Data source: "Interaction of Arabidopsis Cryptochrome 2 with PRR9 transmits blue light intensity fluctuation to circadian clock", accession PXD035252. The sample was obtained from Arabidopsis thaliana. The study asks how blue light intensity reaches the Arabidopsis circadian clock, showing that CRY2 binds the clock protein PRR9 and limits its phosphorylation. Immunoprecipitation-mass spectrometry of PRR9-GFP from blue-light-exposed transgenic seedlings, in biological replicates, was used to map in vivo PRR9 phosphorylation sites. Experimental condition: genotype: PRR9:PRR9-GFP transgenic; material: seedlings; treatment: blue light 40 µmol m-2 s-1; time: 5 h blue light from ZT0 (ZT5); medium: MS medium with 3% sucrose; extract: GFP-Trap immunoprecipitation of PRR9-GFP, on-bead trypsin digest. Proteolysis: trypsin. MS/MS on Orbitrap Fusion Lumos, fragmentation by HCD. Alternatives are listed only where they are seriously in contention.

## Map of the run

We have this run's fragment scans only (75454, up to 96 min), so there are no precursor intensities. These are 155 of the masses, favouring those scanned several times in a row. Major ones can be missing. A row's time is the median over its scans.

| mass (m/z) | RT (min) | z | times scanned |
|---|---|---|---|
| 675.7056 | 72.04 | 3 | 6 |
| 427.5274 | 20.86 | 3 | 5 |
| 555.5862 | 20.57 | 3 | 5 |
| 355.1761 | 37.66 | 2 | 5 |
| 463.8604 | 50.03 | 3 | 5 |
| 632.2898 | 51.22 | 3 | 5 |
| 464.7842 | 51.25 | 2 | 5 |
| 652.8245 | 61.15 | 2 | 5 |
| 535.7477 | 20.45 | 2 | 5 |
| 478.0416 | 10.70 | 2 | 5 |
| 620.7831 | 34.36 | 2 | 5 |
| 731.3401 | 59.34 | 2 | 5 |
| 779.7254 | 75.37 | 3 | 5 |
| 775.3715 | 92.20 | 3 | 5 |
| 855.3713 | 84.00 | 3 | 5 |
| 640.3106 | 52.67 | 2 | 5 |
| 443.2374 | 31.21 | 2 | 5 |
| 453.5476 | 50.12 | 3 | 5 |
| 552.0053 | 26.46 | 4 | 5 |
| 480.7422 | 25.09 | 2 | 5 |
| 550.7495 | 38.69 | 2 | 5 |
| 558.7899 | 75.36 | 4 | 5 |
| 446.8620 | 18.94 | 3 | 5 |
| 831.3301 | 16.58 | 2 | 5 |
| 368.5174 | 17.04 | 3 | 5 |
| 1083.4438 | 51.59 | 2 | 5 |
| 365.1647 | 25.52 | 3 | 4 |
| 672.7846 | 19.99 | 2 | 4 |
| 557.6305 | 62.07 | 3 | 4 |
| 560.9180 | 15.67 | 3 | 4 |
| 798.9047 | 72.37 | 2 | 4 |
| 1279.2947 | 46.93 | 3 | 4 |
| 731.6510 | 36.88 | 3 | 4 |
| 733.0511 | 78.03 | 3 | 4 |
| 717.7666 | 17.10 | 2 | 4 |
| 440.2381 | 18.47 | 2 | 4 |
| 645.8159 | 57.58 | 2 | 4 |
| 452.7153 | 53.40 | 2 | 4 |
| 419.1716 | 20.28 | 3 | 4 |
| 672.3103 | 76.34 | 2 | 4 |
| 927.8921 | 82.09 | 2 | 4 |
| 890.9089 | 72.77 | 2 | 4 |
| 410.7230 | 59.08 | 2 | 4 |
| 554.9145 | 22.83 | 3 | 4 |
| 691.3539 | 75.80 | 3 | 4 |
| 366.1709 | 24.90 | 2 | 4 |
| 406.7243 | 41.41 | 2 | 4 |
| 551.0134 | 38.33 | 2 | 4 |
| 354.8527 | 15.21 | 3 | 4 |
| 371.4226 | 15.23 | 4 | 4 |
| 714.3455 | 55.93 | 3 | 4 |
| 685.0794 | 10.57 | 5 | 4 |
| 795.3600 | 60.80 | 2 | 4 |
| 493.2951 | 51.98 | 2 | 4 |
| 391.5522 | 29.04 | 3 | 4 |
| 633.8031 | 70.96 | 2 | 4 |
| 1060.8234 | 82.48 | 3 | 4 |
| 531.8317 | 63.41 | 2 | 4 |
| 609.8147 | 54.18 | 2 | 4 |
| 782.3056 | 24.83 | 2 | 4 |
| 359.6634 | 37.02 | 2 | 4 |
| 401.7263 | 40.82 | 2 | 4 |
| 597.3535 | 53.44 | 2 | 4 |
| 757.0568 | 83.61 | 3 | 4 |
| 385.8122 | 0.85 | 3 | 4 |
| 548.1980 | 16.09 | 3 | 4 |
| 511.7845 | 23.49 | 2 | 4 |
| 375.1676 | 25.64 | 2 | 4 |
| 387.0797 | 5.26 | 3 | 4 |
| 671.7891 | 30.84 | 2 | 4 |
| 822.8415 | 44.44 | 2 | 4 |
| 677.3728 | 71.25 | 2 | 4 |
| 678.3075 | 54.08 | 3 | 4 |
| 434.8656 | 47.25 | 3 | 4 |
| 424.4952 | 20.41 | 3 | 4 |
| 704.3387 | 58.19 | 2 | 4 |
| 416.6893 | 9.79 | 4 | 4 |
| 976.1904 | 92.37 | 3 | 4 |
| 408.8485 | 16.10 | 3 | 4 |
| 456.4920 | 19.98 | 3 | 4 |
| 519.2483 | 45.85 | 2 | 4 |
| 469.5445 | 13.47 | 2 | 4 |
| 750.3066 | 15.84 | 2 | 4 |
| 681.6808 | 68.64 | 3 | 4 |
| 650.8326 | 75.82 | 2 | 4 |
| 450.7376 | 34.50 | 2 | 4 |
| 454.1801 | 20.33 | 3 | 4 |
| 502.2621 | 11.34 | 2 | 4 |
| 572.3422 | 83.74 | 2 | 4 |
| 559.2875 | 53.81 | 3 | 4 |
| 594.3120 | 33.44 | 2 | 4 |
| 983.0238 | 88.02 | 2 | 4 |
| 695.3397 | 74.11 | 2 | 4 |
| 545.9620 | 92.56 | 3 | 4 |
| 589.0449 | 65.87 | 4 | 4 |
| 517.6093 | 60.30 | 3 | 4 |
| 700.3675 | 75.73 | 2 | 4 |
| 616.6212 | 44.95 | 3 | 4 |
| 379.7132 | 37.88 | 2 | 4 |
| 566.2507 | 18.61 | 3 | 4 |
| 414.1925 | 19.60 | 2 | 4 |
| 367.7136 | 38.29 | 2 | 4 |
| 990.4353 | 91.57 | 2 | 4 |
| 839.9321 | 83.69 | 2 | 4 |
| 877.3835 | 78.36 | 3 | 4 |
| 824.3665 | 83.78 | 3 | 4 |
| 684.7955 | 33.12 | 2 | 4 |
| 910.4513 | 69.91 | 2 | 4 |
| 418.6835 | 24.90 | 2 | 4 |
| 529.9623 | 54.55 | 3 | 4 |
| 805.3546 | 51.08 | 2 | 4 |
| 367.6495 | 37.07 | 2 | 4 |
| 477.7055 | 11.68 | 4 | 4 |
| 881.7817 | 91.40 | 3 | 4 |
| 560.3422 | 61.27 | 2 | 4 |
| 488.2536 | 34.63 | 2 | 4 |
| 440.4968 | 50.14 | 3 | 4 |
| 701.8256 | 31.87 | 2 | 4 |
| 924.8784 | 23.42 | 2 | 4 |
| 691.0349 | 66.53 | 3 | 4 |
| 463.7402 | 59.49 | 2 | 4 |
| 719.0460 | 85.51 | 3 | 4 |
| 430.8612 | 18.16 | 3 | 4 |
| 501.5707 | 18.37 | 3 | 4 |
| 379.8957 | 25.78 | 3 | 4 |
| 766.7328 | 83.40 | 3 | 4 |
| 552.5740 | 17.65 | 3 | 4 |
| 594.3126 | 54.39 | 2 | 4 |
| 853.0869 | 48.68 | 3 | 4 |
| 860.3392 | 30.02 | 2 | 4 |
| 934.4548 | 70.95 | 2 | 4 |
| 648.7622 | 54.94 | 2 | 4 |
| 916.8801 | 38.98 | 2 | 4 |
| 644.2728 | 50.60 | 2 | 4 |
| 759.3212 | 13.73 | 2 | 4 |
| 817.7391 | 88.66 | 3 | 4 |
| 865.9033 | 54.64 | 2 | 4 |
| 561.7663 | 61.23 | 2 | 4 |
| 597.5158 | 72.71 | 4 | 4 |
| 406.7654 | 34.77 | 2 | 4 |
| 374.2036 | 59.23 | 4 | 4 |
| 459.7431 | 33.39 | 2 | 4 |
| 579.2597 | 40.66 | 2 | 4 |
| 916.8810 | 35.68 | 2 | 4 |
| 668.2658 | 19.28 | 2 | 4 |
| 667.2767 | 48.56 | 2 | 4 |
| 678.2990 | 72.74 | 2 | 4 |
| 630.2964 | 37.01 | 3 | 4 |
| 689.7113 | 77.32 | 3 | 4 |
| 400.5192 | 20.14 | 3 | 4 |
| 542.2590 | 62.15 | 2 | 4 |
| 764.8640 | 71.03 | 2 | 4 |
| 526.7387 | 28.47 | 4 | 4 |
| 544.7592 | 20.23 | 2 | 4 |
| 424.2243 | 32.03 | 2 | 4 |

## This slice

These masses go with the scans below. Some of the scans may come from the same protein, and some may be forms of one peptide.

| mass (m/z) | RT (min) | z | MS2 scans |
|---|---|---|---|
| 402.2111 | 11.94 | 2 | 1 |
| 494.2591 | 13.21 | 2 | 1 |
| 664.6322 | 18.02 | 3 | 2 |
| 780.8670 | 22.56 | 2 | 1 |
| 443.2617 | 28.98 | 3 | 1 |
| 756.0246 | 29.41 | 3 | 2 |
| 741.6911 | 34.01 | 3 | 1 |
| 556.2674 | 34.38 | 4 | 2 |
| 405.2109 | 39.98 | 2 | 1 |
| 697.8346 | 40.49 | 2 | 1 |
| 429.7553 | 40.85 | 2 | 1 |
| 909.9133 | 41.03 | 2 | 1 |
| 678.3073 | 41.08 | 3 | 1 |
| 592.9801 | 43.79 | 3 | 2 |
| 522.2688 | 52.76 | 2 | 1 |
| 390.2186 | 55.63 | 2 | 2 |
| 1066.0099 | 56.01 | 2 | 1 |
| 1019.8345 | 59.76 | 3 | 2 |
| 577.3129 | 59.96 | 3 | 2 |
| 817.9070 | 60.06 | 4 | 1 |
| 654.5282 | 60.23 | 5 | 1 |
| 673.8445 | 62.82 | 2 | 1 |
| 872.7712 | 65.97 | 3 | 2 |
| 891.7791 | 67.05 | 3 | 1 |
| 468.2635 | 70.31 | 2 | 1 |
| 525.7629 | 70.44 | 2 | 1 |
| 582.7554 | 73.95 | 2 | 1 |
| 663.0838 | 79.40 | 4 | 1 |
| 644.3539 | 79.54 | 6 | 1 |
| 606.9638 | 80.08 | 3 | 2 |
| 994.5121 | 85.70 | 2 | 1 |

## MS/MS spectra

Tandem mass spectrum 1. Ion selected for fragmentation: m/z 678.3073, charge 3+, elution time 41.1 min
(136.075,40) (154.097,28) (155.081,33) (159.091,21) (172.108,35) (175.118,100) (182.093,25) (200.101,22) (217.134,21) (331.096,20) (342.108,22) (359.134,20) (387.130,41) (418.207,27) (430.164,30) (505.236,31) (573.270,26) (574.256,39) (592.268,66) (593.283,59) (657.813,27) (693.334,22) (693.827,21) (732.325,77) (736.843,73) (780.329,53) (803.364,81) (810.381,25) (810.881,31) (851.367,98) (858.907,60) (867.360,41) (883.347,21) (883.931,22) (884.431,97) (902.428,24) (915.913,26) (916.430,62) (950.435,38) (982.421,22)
Ranking:
#1 SDNPFSAENGGAEAGNSRPR, 0.90
Source protein: bZIP transcription factor 18 (BZIP18, O22873)
Fragment annotation:
y1 175.12
y12++ 593.28
y13++ 657.81
y14++ 693.33
y15++ 736.84
y16++ 810.38
y16++ isotope 810.88
y17++ 858.91
y18++ 915.91

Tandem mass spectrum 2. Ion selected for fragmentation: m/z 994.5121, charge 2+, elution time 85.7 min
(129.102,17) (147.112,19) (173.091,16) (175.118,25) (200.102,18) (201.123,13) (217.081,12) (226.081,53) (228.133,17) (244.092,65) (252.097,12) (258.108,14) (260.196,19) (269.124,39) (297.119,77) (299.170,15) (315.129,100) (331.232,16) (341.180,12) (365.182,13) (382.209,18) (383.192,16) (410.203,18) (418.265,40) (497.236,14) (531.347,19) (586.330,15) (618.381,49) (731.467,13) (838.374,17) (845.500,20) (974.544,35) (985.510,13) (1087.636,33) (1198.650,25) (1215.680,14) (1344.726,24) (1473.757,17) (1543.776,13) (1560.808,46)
Ranking:
#1 ENALSEEQLENLSLSAIK, 0.99
Source protein: Eukaryotic translation initiation factor 4G (EIF4G, Q76E23)
Fragment annotation:
y1-H2O 129.10
y1 147.11
internal LS 201.12
internal SE 217.08
b2-H2O 226.08
internal NL 228.13
b2 244.09
internal EQ 258.11
y2 260.20
b3-H2O 297.12
internal NAL 299.17
b3 315.13
y3 331.23
b4-H2O 410.20
y4 418.27
b5-H2O 497.24
y5 531.35
y6 618.38
y7 731.47
y8 845.50
y9 974.54
p-H2O++ 985.51
y10 1087.64
y11-NH3 1198.65
y11 1215.68
y12 1344.73
y13 1473.76
y14-NH3 1543.78
y14 1560.81

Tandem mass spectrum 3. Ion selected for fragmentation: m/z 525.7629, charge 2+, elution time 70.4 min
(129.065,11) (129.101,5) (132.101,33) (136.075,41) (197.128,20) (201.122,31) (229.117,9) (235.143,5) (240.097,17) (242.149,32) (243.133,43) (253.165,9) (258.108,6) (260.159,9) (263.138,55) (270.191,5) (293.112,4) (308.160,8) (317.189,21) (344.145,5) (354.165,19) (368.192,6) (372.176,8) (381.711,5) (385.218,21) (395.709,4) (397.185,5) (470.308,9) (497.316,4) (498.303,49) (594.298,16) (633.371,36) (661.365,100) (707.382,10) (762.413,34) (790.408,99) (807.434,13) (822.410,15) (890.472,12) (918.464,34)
Ranking:
#1 DLDLGQSFR, 0.55
Source protein: BEL1-like homeodomain protein 2 (BLH2, Q9SW80), if the peptide is right
Fragment annotation:
a2 201.12
b2 229.12
b3 344.15
y5 594.30
y6 707.38
y7 822.41
y8-NH3 918.46

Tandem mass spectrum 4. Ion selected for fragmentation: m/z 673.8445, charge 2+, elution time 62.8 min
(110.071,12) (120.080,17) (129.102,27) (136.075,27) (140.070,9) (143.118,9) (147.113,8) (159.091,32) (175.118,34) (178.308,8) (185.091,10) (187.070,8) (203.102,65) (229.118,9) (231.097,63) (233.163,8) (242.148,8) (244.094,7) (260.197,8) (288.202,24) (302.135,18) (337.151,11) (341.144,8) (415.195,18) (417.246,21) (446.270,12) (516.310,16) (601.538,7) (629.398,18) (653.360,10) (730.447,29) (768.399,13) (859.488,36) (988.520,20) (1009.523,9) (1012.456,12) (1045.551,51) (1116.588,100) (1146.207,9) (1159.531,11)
Ranking:
#1 TEAGEETLVEIR, 0.99
Source protein: Eukaryotic translation initiation factor 4G (EIF4G, Q76E23)
Fragment annotation:
y1 175.12
internal GE 187.07
a2 203.10
internal VE 229.12
b2 231.10
y2 288.20
b3 302.14
b4-H2O 341.14
y3 417.25
y4 516.31
y5 629.40
y6 730.45
y7 859.49
y8 988.52
y9 1045.55
y10 1116.59

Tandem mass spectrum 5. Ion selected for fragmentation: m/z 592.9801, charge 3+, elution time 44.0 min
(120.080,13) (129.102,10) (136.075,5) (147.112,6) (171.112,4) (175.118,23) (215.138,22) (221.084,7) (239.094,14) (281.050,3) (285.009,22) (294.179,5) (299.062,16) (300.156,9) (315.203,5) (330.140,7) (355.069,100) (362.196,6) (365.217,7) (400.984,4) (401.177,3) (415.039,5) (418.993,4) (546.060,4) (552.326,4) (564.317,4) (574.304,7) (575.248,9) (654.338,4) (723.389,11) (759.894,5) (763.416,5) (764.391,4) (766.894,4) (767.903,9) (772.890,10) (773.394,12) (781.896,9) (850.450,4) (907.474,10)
Ranking:
#1 RPAGGLNGFGSHRPASPV, 0.90
Source protein: Eukaryotic translation initiation factor 4G (EIF4G, Q76E23)
Fragment annotation:
imm(F) 120.08
y2 215.14
b8++ 362.20
b6 552.33
b13++ 654.34
b8 723.39
y7 763.42
b16-H2O++ 772.89
b16-NH3++ 773.39
b16++ 781.90
y8 850.45
y9 907.47

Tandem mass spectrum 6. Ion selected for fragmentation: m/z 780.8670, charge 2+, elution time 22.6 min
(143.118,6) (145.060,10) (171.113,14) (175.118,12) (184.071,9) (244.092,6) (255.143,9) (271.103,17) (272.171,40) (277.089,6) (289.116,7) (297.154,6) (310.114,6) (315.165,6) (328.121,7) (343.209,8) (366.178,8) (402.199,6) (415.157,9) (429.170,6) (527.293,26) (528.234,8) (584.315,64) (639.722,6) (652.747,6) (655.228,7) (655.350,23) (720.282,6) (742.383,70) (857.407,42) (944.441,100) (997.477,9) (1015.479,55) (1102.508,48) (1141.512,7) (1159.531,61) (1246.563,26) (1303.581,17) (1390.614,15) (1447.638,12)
Ranking:
#1 LGSGSGSASDSAGPSAPR, 0.99
Source protein: bZIP transcription factor 18 (BZIP18, O22873)
Fragment annotation:
a2 143.12
internal GS 145.06
b2 171.11
y1 175.12
y2-NH3 255.14
y2 272.17
internal GSGS 289.12
b4-H2O 297.15
b4 315.17
y3 343.21
b5 402.20
y5 527.29
y6 584.32
y7 655.35
y8 742.38
y9 857.41
y10 944.44
y11 1015.48
y12 1102.51
y13-H2O 1141.51
y13 1159.53
y14 1246.56
y15 1303.58
y16 1390.61
y17 1447.64

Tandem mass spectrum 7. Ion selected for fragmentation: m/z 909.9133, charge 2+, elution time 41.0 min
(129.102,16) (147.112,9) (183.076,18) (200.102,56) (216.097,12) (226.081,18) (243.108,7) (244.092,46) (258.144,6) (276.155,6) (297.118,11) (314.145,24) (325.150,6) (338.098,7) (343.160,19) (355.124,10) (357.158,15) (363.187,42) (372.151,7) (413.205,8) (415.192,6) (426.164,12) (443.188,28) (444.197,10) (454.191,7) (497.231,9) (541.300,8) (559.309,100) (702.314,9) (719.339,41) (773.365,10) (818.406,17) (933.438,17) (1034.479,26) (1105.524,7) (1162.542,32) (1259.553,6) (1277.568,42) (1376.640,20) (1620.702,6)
Ranking:
#1 AQNEVDGATDVC[Carbamidomethyl]PVSEK, 0.99
Source protein: Eukaryotic translation initiation factor 4G (EIF4G, Q76E23)
Fragment annotation:
y1-H2O 129.10
y1 147.11
b2-NH3 183.08
b2 200.10
internal NE-CO 216.10
internal NE-H2O 226.08
internal QN 243.11
internal NE 244.09
y2-H2O 258.14
y2 276.16
b3-NH3 297.12
b3 314.15
internal NEV-H2O 325.15
internal NEV 343.16
internal VC[Carbamidomethyl]P 357.16
y3 363.19
internal QNE 372.15
internal PVSE 413.21
a4 415.19
b4-NH3 426.16
b4 443.19
y5-H2O 541.30
y5 559.31
y6-NH3 702.31
y6 719.34
y7 818.41
y8 933.44
y9 1034.48
y10 1105.52
y11 1162.54
y12-H2O 1259.55
y12 1277.57
y13 1376.64

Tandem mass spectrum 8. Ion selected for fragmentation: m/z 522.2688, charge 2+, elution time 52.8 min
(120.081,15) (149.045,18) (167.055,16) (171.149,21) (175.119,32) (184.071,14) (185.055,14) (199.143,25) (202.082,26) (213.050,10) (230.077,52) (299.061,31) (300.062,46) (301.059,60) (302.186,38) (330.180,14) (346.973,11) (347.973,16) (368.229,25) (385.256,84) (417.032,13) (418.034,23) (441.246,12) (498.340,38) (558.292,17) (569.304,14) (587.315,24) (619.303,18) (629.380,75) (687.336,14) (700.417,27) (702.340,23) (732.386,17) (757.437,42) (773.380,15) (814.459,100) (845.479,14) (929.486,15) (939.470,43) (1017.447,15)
Ranking:
#1 NDGGAMIPIR, 0.99
Source protein: S-adenosylmethionine synthase 3 (METK3, Q9SJL8)
Fragment annotation:
y1 175.12
a2 202.08
b2-NH3 213.05
b2 230.08
y3-NH3 368.23
y3 385.26
y4 498.34
y5 629.38
y6 700.42
y7 757.44
y8 814.46
y9 929.49

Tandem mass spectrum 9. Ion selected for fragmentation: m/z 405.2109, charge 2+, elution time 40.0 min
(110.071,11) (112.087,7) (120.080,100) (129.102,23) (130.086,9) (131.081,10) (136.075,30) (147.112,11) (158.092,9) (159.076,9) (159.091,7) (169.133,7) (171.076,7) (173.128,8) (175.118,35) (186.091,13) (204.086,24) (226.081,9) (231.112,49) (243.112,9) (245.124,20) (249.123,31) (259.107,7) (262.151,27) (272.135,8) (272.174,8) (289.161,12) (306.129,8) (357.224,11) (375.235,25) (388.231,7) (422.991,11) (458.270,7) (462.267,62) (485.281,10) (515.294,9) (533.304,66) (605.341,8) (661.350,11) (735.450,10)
Ranking:
#1 EFASLSR, 0.99
Source protein: Eukaryotic translation initiation factor 4G (EIF4G, Q76E23)
Fragment annotation:
imm(R-NH3) 112.09
imm(F) 120.08
internal AS-CO 131.08
y1-NH3 158.09
internal AS 159.08
y1 175.12
y2-NH3 245.12
a2 249.12
b2-H2O 259.11
y2 262.15
y3-H2O 357.22
y3 375.24
y4 462.27
y5-H2O 515.29
y5 533.30

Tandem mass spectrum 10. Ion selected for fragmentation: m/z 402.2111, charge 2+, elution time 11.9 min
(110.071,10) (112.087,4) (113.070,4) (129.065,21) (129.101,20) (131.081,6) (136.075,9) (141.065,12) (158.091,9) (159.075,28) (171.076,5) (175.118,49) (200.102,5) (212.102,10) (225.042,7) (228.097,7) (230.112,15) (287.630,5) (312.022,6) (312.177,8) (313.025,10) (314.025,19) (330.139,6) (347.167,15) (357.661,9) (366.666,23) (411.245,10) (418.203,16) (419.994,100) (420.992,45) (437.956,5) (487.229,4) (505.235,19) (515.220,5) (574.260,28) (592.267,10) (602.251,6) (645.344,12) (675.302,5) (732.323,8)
Ranking:
#1 GTAYVHR, 0.95
Source protein: Eukaryotic translation initiation factor 4G (EIF4G, Q76E23)
Fragment annotation:
imm(H) 110.07
imm(R-NH3) 112.09
a2 131.08
imm(Y) 136.08
b2-H2O 141.07
y1-NH3 158.09
b2 159.08
y1 175.12
b3-H2O 212.10
b3 230.11
y2 312.18
y3 411.25
y5 645.34

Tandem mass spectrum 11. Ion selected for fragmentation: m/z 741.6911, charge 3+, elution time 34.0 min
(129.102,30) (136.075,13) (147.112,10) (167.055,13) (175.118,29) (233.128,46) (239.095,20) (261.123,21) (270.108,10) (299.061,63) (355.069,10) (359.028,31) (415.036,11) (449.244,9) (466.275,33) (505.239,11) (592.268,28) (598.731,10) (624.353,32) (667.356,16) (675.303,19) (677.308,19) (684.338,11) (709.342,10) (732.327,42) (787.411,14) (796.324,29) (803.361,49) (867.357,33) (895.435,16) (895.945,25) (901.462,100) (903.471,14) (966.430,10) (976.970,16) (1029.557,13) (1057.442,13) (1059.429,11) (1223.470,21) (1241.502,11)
Ranking:
#1 GDPYSEGDSTALKPHSNPPPR via the M+1 peak, 0.90
Source protein: Eukaryotic translation initiation factor 4G (EIF4G, Q76E23)
Fragment annotation:
imm(Y) 136.08
y1 175.12
b3 270.11
y4-NH3 449.24
y4 466.28
y6 667.36
y15++ 787.41
y17++ 895.44
y17++ isotope 895.95
y8 901.46
y18++ 976.97
y9 1029.56

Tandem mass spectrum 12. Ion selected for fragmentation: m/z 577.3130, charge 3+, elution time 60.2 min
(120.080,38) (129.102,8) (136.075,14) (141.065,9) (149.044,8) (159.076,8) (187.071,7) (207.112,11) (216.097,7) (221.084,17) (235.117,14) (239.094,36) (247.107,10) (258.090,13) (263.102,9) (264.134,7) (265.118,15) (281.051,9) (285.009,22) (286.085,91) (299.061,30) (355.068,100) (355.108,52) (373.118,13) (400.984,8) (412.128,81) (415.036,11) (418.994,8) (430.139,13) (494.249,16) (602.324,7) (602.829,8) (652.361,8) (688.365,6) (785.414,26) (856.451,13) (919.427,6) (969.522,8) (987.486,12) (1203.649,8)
Ranking:
#1 ADIQVPHIAPPSQTQK, 0.90
Source protein: Eukaryotic translation initiation factor 4G (EIF4G, Q76E23)
Fragment annotation:
y1-H2O 129.10
a2 159.08
b2 187.07
y11++ 602.32
y11++ isotope 602.83
y6 688.37
y7 785.41
y8 856.45
y9 969.52
y11 1203.65

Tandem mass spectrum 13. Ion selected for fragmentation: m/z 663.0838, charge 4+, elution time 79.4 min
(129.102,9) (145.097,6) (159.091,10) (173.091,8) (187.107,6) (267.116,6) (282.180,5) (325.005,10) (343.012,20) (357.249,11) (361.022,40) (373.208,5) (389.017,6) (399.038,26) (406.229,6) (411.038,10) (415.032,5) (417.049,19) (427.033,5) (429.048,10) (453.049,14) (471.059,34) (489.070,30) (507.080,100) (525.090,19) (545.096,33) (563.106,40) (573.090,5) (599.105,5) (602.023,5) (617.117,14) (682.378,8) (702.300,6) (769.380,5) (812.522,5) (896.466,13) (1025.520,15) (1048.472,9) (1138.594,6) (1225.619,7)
Ranking:
#1 TAAYGHFGRDDPDFTWEVVKPLK, 0.60
Source protein: S-adenosylmethionine synthase 3 (METK3, Q9SJL8) (or a close relative), if the peptide is right
Fragment annotation:
y1-H2O 129.10
a2 145.10
imm(W) 159.09
b2 173.09
y3 357.25
b13++ 702.30
y7 812.52

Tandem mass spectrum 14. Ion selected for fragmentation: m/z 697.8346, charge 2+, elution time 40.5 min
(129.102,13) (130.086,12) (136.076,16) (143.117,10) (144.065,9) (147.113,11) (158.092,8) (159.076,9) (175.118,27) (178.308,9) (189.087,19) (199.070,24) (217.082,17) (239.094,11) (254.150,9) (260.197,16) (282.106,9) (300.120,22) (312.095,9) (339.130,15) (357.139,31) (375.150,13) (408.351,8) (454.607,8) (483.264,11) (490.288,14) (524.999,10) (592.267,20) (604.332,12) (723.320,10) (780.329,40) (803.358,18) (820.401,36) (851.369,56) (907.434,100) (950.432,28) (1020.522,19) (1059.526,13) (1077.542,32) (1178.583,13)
Ranking:
#1 DTTGLSSENTELK, 0.99
Source protein: bZIP transcription factor 18 (BZIP18, O22873)
Fragment annotation:
y1-H2O 129.10
y1-NH3 130.09
y1 147.11
internal TG 159.08
a2 189.09
b2-H2O 199.07
b2 217.08
y2 260.20
b3-H2O 300.12
b4-H2O 357.14
b4 375.15
y4 490.29
y5 604.33
y7 820.40
y8 907.43
y9 1020.52
y10-H2O 1059.53
y10 1077.54
y11 1178.58

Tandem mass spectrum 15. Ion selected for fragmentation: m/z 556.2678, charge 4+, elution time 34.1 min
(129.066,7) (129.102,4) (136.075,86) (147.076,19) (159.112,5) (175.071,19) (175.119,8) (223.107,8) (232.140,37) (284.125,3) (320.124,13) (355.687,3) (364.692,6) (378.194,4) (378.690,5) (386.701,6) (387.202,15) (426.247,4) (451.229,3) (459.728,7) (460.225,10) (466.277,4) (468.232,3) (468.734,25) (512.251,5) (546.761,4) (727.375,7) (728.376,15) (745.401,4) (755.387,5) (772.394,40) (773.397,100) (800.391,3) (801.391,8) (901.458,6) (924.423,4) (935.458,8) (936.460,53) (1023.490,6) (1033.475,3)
Ranking:
#1 GDPYSEGDSTALKPHSNPPPR, 0.60
Source protein: Eukaryotic translation initiation factor 4G (EIF4G, Q76E23), if the peptide is right
Fragment annotation:
imm(Y) 136.08
y1 175.12
y8++ 451.23
y4 466.28
y8 901.46

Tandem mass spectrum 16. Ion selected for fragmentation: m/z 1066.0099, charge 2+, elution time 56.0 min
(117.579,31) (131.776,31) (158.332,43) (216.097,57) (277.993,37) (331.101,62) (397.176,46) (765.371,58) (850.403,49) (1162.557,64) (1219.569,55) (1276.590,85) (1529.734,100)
Ranking:
#1 SQVTGEPGVGGPTNPTESFNR, 0.90
Source protein: Eukaryotic translation initiation factor 4G (EIF4G, Q76E23)
Fragment annotation:
b2 216.10
y15++ 765.37
y7 850.40
y10 1162.56
y11 1219.57
y12 1276.59
y15 1529.73

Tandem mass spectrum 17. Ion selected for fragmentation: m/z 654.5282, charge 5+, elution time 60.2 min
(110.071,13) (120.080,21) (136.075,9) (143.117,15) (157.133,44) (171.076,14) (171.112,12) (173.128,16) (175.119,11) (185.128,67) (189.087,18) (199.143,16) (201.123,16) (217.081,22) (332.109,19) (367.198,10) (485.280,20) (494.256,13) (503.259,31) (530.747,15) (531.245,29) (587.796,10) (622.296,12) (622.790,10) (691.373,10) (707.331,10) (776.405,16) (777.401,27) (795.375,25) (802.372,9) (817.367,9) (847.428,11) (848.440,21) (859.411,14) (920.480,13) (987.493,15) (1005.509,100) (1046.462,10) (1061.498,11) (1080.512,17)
Ranking:
#1 LAVTDDTSSDLPHSTHVLSSTVPLGHSETHK, 0.60
Source protein: Eukaryotic translation initiation factor 4G (EIF4G, Q76E23), if the peptide is right
Fragment annotation:
imm(H) 110.07
a2 157.13
b2 185.13
internal TDD 332.11
y9-H2O++ 494.26
y9++ 503.26
y7 795.38
y9-H2O 987.49
y9 1005.51

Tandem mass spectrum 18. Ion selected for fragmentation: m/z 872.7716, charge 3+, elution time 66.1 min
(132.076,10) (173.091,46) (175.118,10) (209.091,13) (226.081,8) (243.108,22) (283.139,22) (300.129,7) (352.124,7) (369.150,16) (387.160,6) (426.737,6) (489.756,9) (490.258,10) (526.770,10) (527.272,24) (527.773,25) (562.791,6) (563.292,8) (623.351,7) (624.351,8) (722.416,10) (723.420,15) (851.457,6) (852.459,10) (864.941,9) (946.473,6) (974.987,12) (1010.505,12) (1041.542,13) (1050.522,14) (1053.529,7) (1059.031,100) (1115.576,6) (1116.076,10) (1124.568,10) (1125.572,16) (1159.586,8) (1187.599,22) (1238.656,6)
Ranking:
#1 NQGSLPAGYGGNVGFRPGQGGNSGVLR, 0.90
Source protein: Eukaryotic translation initiation factor 4G (EIF4G, Q76E23)
Fragment annotation:
y1 175.12
b2-NH3 226.08
b2 243.11
internal PGQ 283.14
b3 300.13
b4-H2O 369.15
b4 387.16
y18++ 864.94
y19++ 946.47
y20++ 974.99
y21++ 1010.51
y11 1041.54
y22-NH3++ 1050.52
y22++ 1059.03
y23++ 1115.58
y23++ isotope 1116.08
y25++ 1187.60

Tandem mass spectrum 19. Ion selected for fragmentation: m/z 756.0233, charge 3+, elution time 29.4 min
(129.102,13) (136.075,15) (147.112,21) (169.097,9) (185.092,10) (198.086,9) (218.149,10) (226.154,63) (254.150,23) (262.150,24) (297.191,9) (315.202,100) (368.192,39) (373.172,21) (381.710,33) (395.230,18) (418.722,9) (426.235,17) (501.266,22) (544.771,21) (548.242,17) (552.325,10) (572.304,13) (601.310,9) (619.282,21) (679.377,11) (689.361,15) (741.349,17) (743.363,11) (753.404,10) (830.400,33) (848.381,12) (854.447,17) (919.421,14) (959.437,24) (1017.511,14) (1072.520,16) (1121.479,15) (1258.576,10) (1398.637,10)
Ranking:
#1 [Carbamidomethyl]-RPAVASNTYQSDATQAGGGDSR, 0.25
Source protein: Eukaryotic translation initiation factor 4G (EIF4G, Q76E23), if the peptide is right
Fragment annotation:
imm(Y) 136.08
y2 262.15
b8-H2O++ 418.72
internal PAVAS 426.24
y6 548.24
b5 552.33
y7 619.28
b7 753.40
y9 848.38
b8 854.45
y10 919.42
b9 1017.51
y12 1121.48

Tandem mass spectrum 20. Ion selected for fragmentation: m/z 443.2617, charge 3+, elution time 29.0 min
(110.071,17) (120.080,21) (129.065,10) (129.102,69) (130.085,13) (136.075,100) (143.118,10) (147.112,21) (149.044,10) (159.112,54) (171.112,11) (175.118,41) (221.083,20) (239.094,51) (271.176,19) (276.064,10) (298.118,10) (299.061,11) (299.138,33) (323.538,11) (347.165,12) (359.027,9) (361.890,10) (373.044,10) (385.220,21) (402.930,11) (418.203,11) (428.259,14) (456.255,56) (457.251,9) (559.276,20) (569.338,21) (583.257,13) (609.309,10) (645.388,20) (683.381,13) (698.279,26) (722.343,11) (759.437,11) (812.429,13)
Ranking:
#1 LRDALNEQLKK, 0.99
Source protein: bZIP transcription factor 18 (BZIP18, O22873)
Fragment annotation:
y1-H2O 129.10
y1-NH3 130.09
y1 147.11
b3 385.22
a4 428.26
b4 456.26
b5 569.34
y5 645.39
b6 683.38
y6 759.44
b7 812.43

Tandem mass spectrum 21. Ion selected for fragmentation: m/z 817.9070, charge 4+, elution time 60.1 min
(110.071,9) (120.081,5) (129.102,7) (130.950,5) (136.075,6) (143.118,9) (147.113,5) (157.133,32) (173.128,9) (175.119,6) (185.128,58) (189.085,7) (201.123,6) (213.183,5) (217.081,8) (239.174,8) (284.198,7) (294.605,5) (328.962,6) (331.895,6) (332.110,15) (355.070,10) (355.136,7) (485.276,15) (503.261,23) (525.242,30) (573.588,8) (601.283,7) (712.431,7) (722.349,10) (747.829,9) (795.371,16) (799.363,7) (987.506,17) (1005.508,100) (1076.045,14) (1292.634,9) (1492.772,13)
Ranking:
#1 LAVTDDTSSDLPHSTHVLSSTVPLGHSETHK, 0.90
Source protein: Eukaryotic translation initiation factor 4G (EIF4G, Q76E23)
Fragment annotation:
imm(H) 110.07
y1-H2O 129.10
y1 147.11
a2 157.13
internal VT-CO 173.13
b2 185.13
internal TS 189.09
internal VT 201.12
internal TD 217.08
b3 284.20
internal TDD 332.11
y9++ 503.26
y5 601.28
b21+++ 722.35
y7 795.37
y9-H2O 987.51
y9 1005.51
y20++ 1076.05
y14 1492.77

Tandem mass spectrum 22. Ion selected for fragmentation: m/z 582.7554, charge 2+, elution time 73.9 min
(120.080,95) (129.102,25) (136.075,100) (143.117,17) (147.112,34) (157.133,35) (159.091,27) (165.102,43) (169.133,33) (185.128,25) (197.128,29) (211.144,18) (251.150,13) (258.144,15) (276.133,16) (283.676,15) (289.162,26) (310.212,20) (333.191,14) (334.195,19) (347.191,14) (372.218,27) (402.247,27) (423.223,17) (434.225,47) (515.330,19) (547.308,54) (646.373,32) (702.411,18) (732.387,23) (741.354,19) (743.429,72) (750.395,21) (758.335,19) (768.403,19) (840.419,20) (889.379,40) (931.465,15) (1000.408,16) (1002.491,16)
Ranking:
#1 FQMDGYFEK, 0.98
Source protein: Eukaryotic translation initiation factor 4G (EIF4G, Q76E23)
Fragment annotation:
imm(F) 120.08
y1-H2O 129.10
imm(Y) 136.08
y1 147.11
y2-H2O 258.14
b2 276.13
y3 423.22
y6 758.34
y7 889.38
y8-NH3 1000.41
Probably co-isolated: GSSDDWLIGGR, 2+, precursor 581.78. Ions: y3 289.16, y4 402.25, y5 515.33, y8 931.47

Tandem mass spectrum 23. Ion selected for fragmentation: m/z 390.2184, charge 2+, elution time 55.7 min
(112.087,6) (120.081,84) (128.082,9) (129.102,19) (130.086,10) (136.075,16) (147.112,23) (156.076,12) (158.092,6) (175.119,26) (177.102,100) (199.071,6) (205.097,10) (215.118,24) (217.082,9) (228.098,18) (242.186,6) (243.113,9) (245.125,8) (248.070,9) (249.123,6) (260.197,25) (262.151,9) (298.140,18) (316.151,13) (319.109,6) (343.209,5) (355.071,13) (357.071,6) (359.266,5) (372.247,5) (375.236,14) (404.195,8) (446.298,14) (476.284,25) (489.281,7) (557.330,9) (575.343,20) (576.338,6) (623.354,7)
Ranking:
#1 GFESVLK, 0.98
Source protein: Eukaryotic translation initiation factor 4G (EIF4G, Q76E23)
Fragment annotation:
imm(F) 120.08
y1-H2O 129.10
y1-NH3 130.09
y1 147.11
a2 177.10
internal ES-H2O 199.07
b2 205.10
internal ES 217.08
y2-H2O 242.19
y2 260.20
internal ESV-H2O 298.14
internal ESV 316.15
y3 359.27
y4 446.30
y5-H2O 557.33
y5 575.34

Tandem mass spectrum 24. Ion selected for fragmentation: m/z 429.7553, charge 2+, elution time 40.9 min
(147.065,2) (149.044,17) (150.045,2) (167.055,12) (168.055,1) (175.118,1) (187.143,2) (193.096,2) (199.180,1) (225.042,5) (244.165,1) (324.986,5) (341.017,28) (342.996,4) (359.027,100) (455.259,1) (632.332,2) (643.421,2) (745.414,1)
Ranking:
#1 LLEQSLR, 0.90
Source protein: BEL1-like homeodomain protein 2 (BLH2, Q9SW80) (or a close relative)
Fragment annotation:
y1 175.12
a2 199.18
y5 632.33
y6 745.41

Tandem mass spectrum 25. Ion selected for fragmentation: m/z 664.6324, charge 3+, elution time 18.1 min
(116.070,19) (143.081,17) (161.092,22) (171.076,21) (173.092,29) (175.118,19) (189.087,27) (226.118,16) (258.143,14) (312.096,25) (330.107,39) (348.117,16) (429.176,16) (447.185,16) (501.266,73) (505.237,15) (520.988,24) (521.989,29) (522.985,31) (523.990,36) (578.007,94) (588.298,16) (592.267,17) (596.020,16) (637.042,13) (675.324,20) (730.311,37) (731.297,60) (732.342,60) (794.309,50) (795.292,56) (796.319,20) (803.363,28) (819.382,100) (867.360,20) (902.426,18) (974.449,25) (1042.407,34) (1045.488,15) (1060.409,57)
Ranking:
#1 STEGSSHASSEISGSSPQEK, 0.90
Source protein: Eukaryotic translation initiation factor 4G (EIF4G, Q76E23)
Fragment annotation:
a2 161.09
b2-H2O 171.08
b2 189.09
y2-H2O 258.14
y4 501.27
y5 588.30
y6 675.32
y7 732.34
y8 819.38
b11-H2O 1042.41
b11 1060.41

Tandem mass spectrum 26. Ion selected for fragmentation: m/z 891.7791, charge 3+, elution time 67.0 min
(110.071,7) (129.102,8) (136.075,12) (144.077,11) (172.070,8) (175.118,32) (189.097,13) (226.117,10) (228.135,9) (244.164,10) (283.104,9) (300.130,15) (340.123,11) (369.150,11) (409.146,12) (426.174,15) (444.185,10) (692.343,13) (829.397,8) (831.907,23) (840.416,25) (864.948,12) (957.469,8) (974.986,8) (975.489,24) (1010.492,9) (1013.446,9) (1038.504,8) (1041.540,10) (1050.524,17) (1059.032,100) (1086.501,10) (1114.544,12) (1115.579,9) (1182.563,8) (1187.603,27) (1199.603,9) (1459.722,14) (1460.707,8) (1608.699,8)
Ranking:
#1 [Carbamidomethyl]-NQGSLPAGYGGNVGFRPGQGGNSGVLR, 0.30
Source protein: Eukaryotic translation initiation factor 4G (EIF4G, Q76E23), if the peptide is right
Fragment annotation:
imm(Y) 136.08
a1 144.08
b1 172.07
y1 175.12
internal PAG 226.12
b2-NH3 283.10
b2 300.13
b3-NH3 340.12
b4-H2O 426.17
b4 444.19
y18++ 864.95
y20++ 974.99
y21++ 1010.49
y11 1041.54
y22-NH3++ 1050.52
y22++ 1059.03
y23++ 1115.58
y25++ 1187.60

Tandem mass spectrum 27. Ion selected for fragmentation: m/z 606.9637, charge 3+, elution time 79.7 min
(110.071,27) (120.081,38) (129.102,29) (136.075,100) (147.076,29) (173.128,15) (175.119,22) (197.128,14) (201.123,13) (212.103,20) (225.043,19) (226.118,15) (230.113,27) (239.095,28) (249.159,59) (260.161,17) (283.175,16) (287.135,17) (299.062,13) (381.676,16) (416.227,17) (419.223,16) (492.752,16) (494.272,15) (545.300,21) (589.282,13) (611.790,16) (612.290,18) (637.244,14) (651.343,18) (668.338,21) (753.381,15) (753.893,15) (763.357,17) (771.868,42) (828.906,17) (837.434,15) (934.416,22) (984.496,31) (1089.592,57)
Ranking:
#1 YLDDNTIFH[Carbamidomethyl]LNPSGR, 0.40
Source protein: S-adenosylmethionine synthase 3 (METK3, Q9SJL8), if the peptide is right
Fragment annotation:
imm(H) 110.07
imm(F) 120.08
imm(Y) 136.08
y1 175.12
internal NP 212.10
a2 249.16
y4 416.23
y7++ 419.22
y8++ 492.75
y13-NH3++ 763.36
y13++ 771.87
y7 837.43
y8 984.50

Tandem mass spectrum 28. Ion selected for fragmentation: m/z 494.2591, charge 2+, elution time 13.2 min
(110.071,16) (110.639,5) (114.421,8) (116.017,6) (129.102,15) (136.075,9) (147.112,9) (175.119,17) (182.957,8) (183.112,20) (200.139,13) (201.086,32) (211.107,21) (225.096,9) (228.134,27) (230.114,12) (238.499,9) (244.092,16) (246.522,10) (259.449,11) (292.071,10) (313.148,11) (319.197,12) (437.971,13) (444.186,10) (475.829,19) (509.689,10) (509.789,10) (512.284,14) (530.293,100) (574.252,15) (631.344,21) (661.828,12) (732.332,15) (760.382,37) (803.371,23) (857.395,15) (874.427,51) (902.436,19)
Ranking:
#1 INETPNTAK, 0.99
Source protein: Eukaryotic translation initiation factor 4G (EIF4G, Q76E23)
Fragment annotation:
y1-H2O 129.10
y1 147.11
a2 200.14
b2-NH3 211.11
b2 228.13
internal NE 244.09
internal TPN 313.15
y3 319.20
y5-H2O 512.28
y5 530.29
y6 631.34
y7 760.38
y8-NH3 857.40
y8 874.43

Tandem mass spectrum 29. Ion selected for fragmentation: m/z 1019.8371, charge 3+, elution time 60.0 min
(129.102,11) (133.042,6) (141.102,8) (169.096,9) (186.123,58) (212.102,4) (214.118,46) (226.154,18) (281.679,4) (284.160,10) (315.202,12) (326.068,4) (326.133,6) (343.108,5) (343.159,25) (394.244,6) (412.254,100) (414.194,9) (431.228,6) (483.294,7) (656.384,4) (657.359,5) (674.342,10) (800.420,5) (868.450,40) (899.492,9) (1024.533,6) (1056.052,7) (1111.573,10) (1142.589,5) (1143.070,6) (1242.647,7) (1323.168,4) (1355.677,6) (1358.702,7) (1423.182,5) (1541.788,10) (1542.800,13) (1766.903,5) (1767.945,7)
Ranking:
#1 NVEAC[Carbamidomethyl]SLSSSQQPKPSFVSGVPNSSAPPAK, 0.90
Source protein: Eukaryotic translation initiation factor 4G (EIF4G, Q76E23)
Fragment annotation:
y1-H2O 129.10
imm(C(cam)) 133.04
internal AP-CO 141.10
internal AP 169.10
a2 186.12
internal PN 212.10
b2 214.12
internal PK 226.15
y3 315.20
b3-NH3 326.13
b3 343.16
y4-H2O 394.24
y4 412.25
b4 414.19
internal PSFV 431.23
y5 483.29
y7 657.36
y9 868.45
y11 1024.53
y12 1111.57
y23++ 1142.59
y25++ 1242.65
y16 1541.79
y16 isotope 1542.80

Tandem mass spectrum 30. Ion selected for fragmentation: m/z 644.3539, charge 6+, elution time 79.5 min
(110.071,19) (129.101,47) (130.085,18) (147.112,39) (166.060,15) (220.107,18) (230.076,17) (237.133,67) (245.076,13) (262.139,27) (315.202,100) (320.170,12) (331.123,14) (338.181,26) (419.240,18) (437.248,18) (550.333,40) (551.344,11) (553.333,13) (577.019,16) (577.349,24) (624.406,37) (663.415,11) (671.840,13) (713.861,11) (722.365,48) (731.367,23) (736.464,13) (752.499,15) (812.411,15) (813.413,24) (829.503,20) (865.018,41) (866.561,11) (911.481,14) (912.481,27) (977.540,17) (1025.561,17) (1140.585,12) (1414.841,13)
Ranking:
#1 VHTVLISTQHDETVTNDEIAADLKEHVIKPVIPAK, 0.90
Source protein: S-adenosylmethionine synthase 3 (METK3, Q9SJL8)
Fragment annotation:
imm(H) 110.07
y1-H2O 129.10
y1-NH3 130.09
y1 147.11
internal ND 230.08
b2 237.13
internal DE 245.08
y3 315.20
b3-H2O 320.17
internal TND 331.12
b3 338.18
b4-H2O 419.24
b4 437.25
b5 550.33
y15+++ 553.33
y16+++ 577.02
y16+++ isotope 577.35
y6 624.41
b6 663.42
b12-H2O++ 671.84
b13-H2O++ 722.37
b13++ 731.37
y13++ 736.46
y7 752.50
y15++ 829.50
y16++ 865.02

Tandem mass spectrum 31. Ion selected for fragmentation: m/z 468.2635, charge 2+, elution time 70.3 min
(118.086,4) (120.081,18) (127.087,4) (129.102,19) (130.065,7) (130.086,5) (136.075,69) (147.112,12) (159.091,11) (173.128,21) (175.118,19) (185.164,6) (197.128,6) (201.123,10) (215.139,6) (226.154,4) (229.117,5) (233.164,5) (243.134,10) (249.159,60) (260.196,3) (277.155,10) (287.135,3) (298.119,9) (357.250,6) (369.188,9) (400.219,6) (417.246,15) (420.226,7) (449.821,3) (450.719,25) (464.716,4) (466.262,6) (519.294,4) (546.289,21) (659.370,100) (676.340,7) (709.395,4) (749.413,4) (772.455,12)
Ranking:
#1 YILELER, 0.99
Source protein: bZIP transcription factor 18 (BZIP18, O22873)
Fragment annotation:
imm(Y) 136.08
y1 175.12
internal LE-CO 215.14
internal LE 243.13
a2 249.16
b2 277.16
y2-NH3 287.14
y3-NH3 400.22
y3 417.25
y4 546.29
y5 659.37
y6 772.46

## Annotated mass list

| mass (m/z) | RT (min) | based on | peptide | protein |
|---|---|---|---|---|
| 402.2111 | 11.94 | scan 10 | GTAYVHR | EIF4G |
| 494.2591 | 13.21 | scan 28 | INETPNTAK | EIF4G |
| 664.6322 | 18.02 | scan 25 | STEGSSHASSEISGSSPQEK | EIF4G |
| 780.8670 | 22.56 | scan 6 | LGSGSGSASDSAGPSAPR | BZIP18 |
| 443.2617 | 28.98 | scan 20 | LRDALNEQLKK | BZIP18 |
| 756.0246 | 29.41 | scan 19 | [Carbamidomethyl]-RPAVASNTYQSDATQAGGGDSR (only a guess) | EIF4G, if the peptide is right |
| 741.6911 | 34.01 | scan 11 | GDPYSEGDSTALKPHSNPPPR via the M+1 peak | EIF4G |
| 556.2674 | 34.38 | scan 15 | GDPYSEGDSTALKPHSNPPPR (uncertain) | EIF4G, if the peptide is right |
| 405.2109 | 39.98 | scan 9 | EFASLSR | EIF4G |
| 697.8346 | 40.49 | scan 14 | DTTGLSSENTELK | BZIP18 |
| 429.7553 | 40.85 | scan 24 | LLEQSLR | BLH2 (or a close relative) |
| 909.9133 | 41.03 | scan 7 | AQNEVDGATDVC[Carbamidomethyl]PVSEK | EIF4G |
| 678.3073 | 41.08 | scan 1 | SDNPFSAENGGAEAGNSRPR | BZIP18 |
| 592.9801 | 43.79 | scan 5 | RPAGGLNGFGSHRPASPV | EIF4G |
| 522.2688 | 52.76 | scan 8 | NDGGAMIPIR | METK3 |
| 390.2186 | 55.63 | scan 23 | GFESVLK | EIF4G |
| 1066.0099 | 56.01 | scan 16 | SQVTGEPGVGGPTNPTESFNR | EIF4G |
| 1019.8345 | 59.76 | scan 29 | NVEAC[Carbamidomethyl]SLSSSQQPKPSFVSGVPNSSAPPAK | EIF4G |
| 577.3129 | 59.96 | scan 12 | ADIQVPHIAPPSQTQK | EIF4G |
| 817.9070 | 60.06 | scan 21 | LAVTDDTSSDLPHSTHVLSSTVPLGHSETHK | EIF4G |
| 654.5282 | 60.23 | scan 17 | LAVTDDTSSDLPHSTHVLSSTVPLGHSETHK (uncertain) | EIF4G, if the peptide is right |
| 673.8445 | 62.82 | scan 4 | TEAGEETLVEIR | EIF4G |
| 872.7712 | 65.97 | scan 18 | NQGSLPAGYGGNVGFRPGQGGNSGVLR | EIF4G |
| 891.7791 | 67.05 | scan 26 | [Carbamidomethyl]-NQGSLPAGYGGNVGFRPGQGGNSGVLR (only a guess) | EIF4G, if the peptide is right |
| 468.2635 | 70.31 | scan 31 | YILELER | BZIP18 |
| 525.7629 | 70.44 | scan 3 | DLDLGQSFR (uncertain) | BLH2, if the peptide is right |
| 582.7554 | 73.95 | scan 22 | FQMDGYFEK | EIF4G |
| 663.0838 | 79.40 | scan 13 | TAAYGHFGRDDPDFTWEVVKPLK (uncertain) | METK3 (or a close relative), if the peptide is right |
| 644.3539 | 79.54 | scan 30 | VHTVLISTQHDETVTNDEIAADLKEHVIKPVIPAK | METK3 |
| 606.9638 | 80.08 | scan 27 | YLDDNTIFH[Carbamidomethyl]LNPSGR (only a guess) | METK3, if the peptide is right |
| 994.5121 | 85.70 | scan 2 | ENALSEEQLENLSLSAIK | EIF4G |

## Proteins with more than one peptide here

- Scans 1, 6, 14, 20 and 31: 5 peptides of bZIP transcription factor 18 (BZIP18, O22873). These scans cover residues 77-114, 172-178, 200-212 and 224-234 of its 367 residues.
- Scans 2, 4, 5, 7, 9, 10, 11, 12, 16, 18, 21, 22, 23, 25, 28 and 29: 16 peptides of Eukaryotic translation initiation factor 4G (EIF4G, Q76E23). These scans cover residues 102-122, 142-150, 235-250, 393-413, 549-578, 697-716, 750-797, 996-1022, 1283-1291, 1464-1481, 1492-1505, 1532-1549, 1618-1624 and 1691-1702 of its 1727 residues. Scans 15, 17, 19 and 26 may belong here too.
- Scans 8 and 30: 2 peptides of S-adenosylmethionine synthase 3 (METK3, Q9SJL8). These scans cover residues 178-222 of its 390 residues. Scans 13 and 27 may belong here too.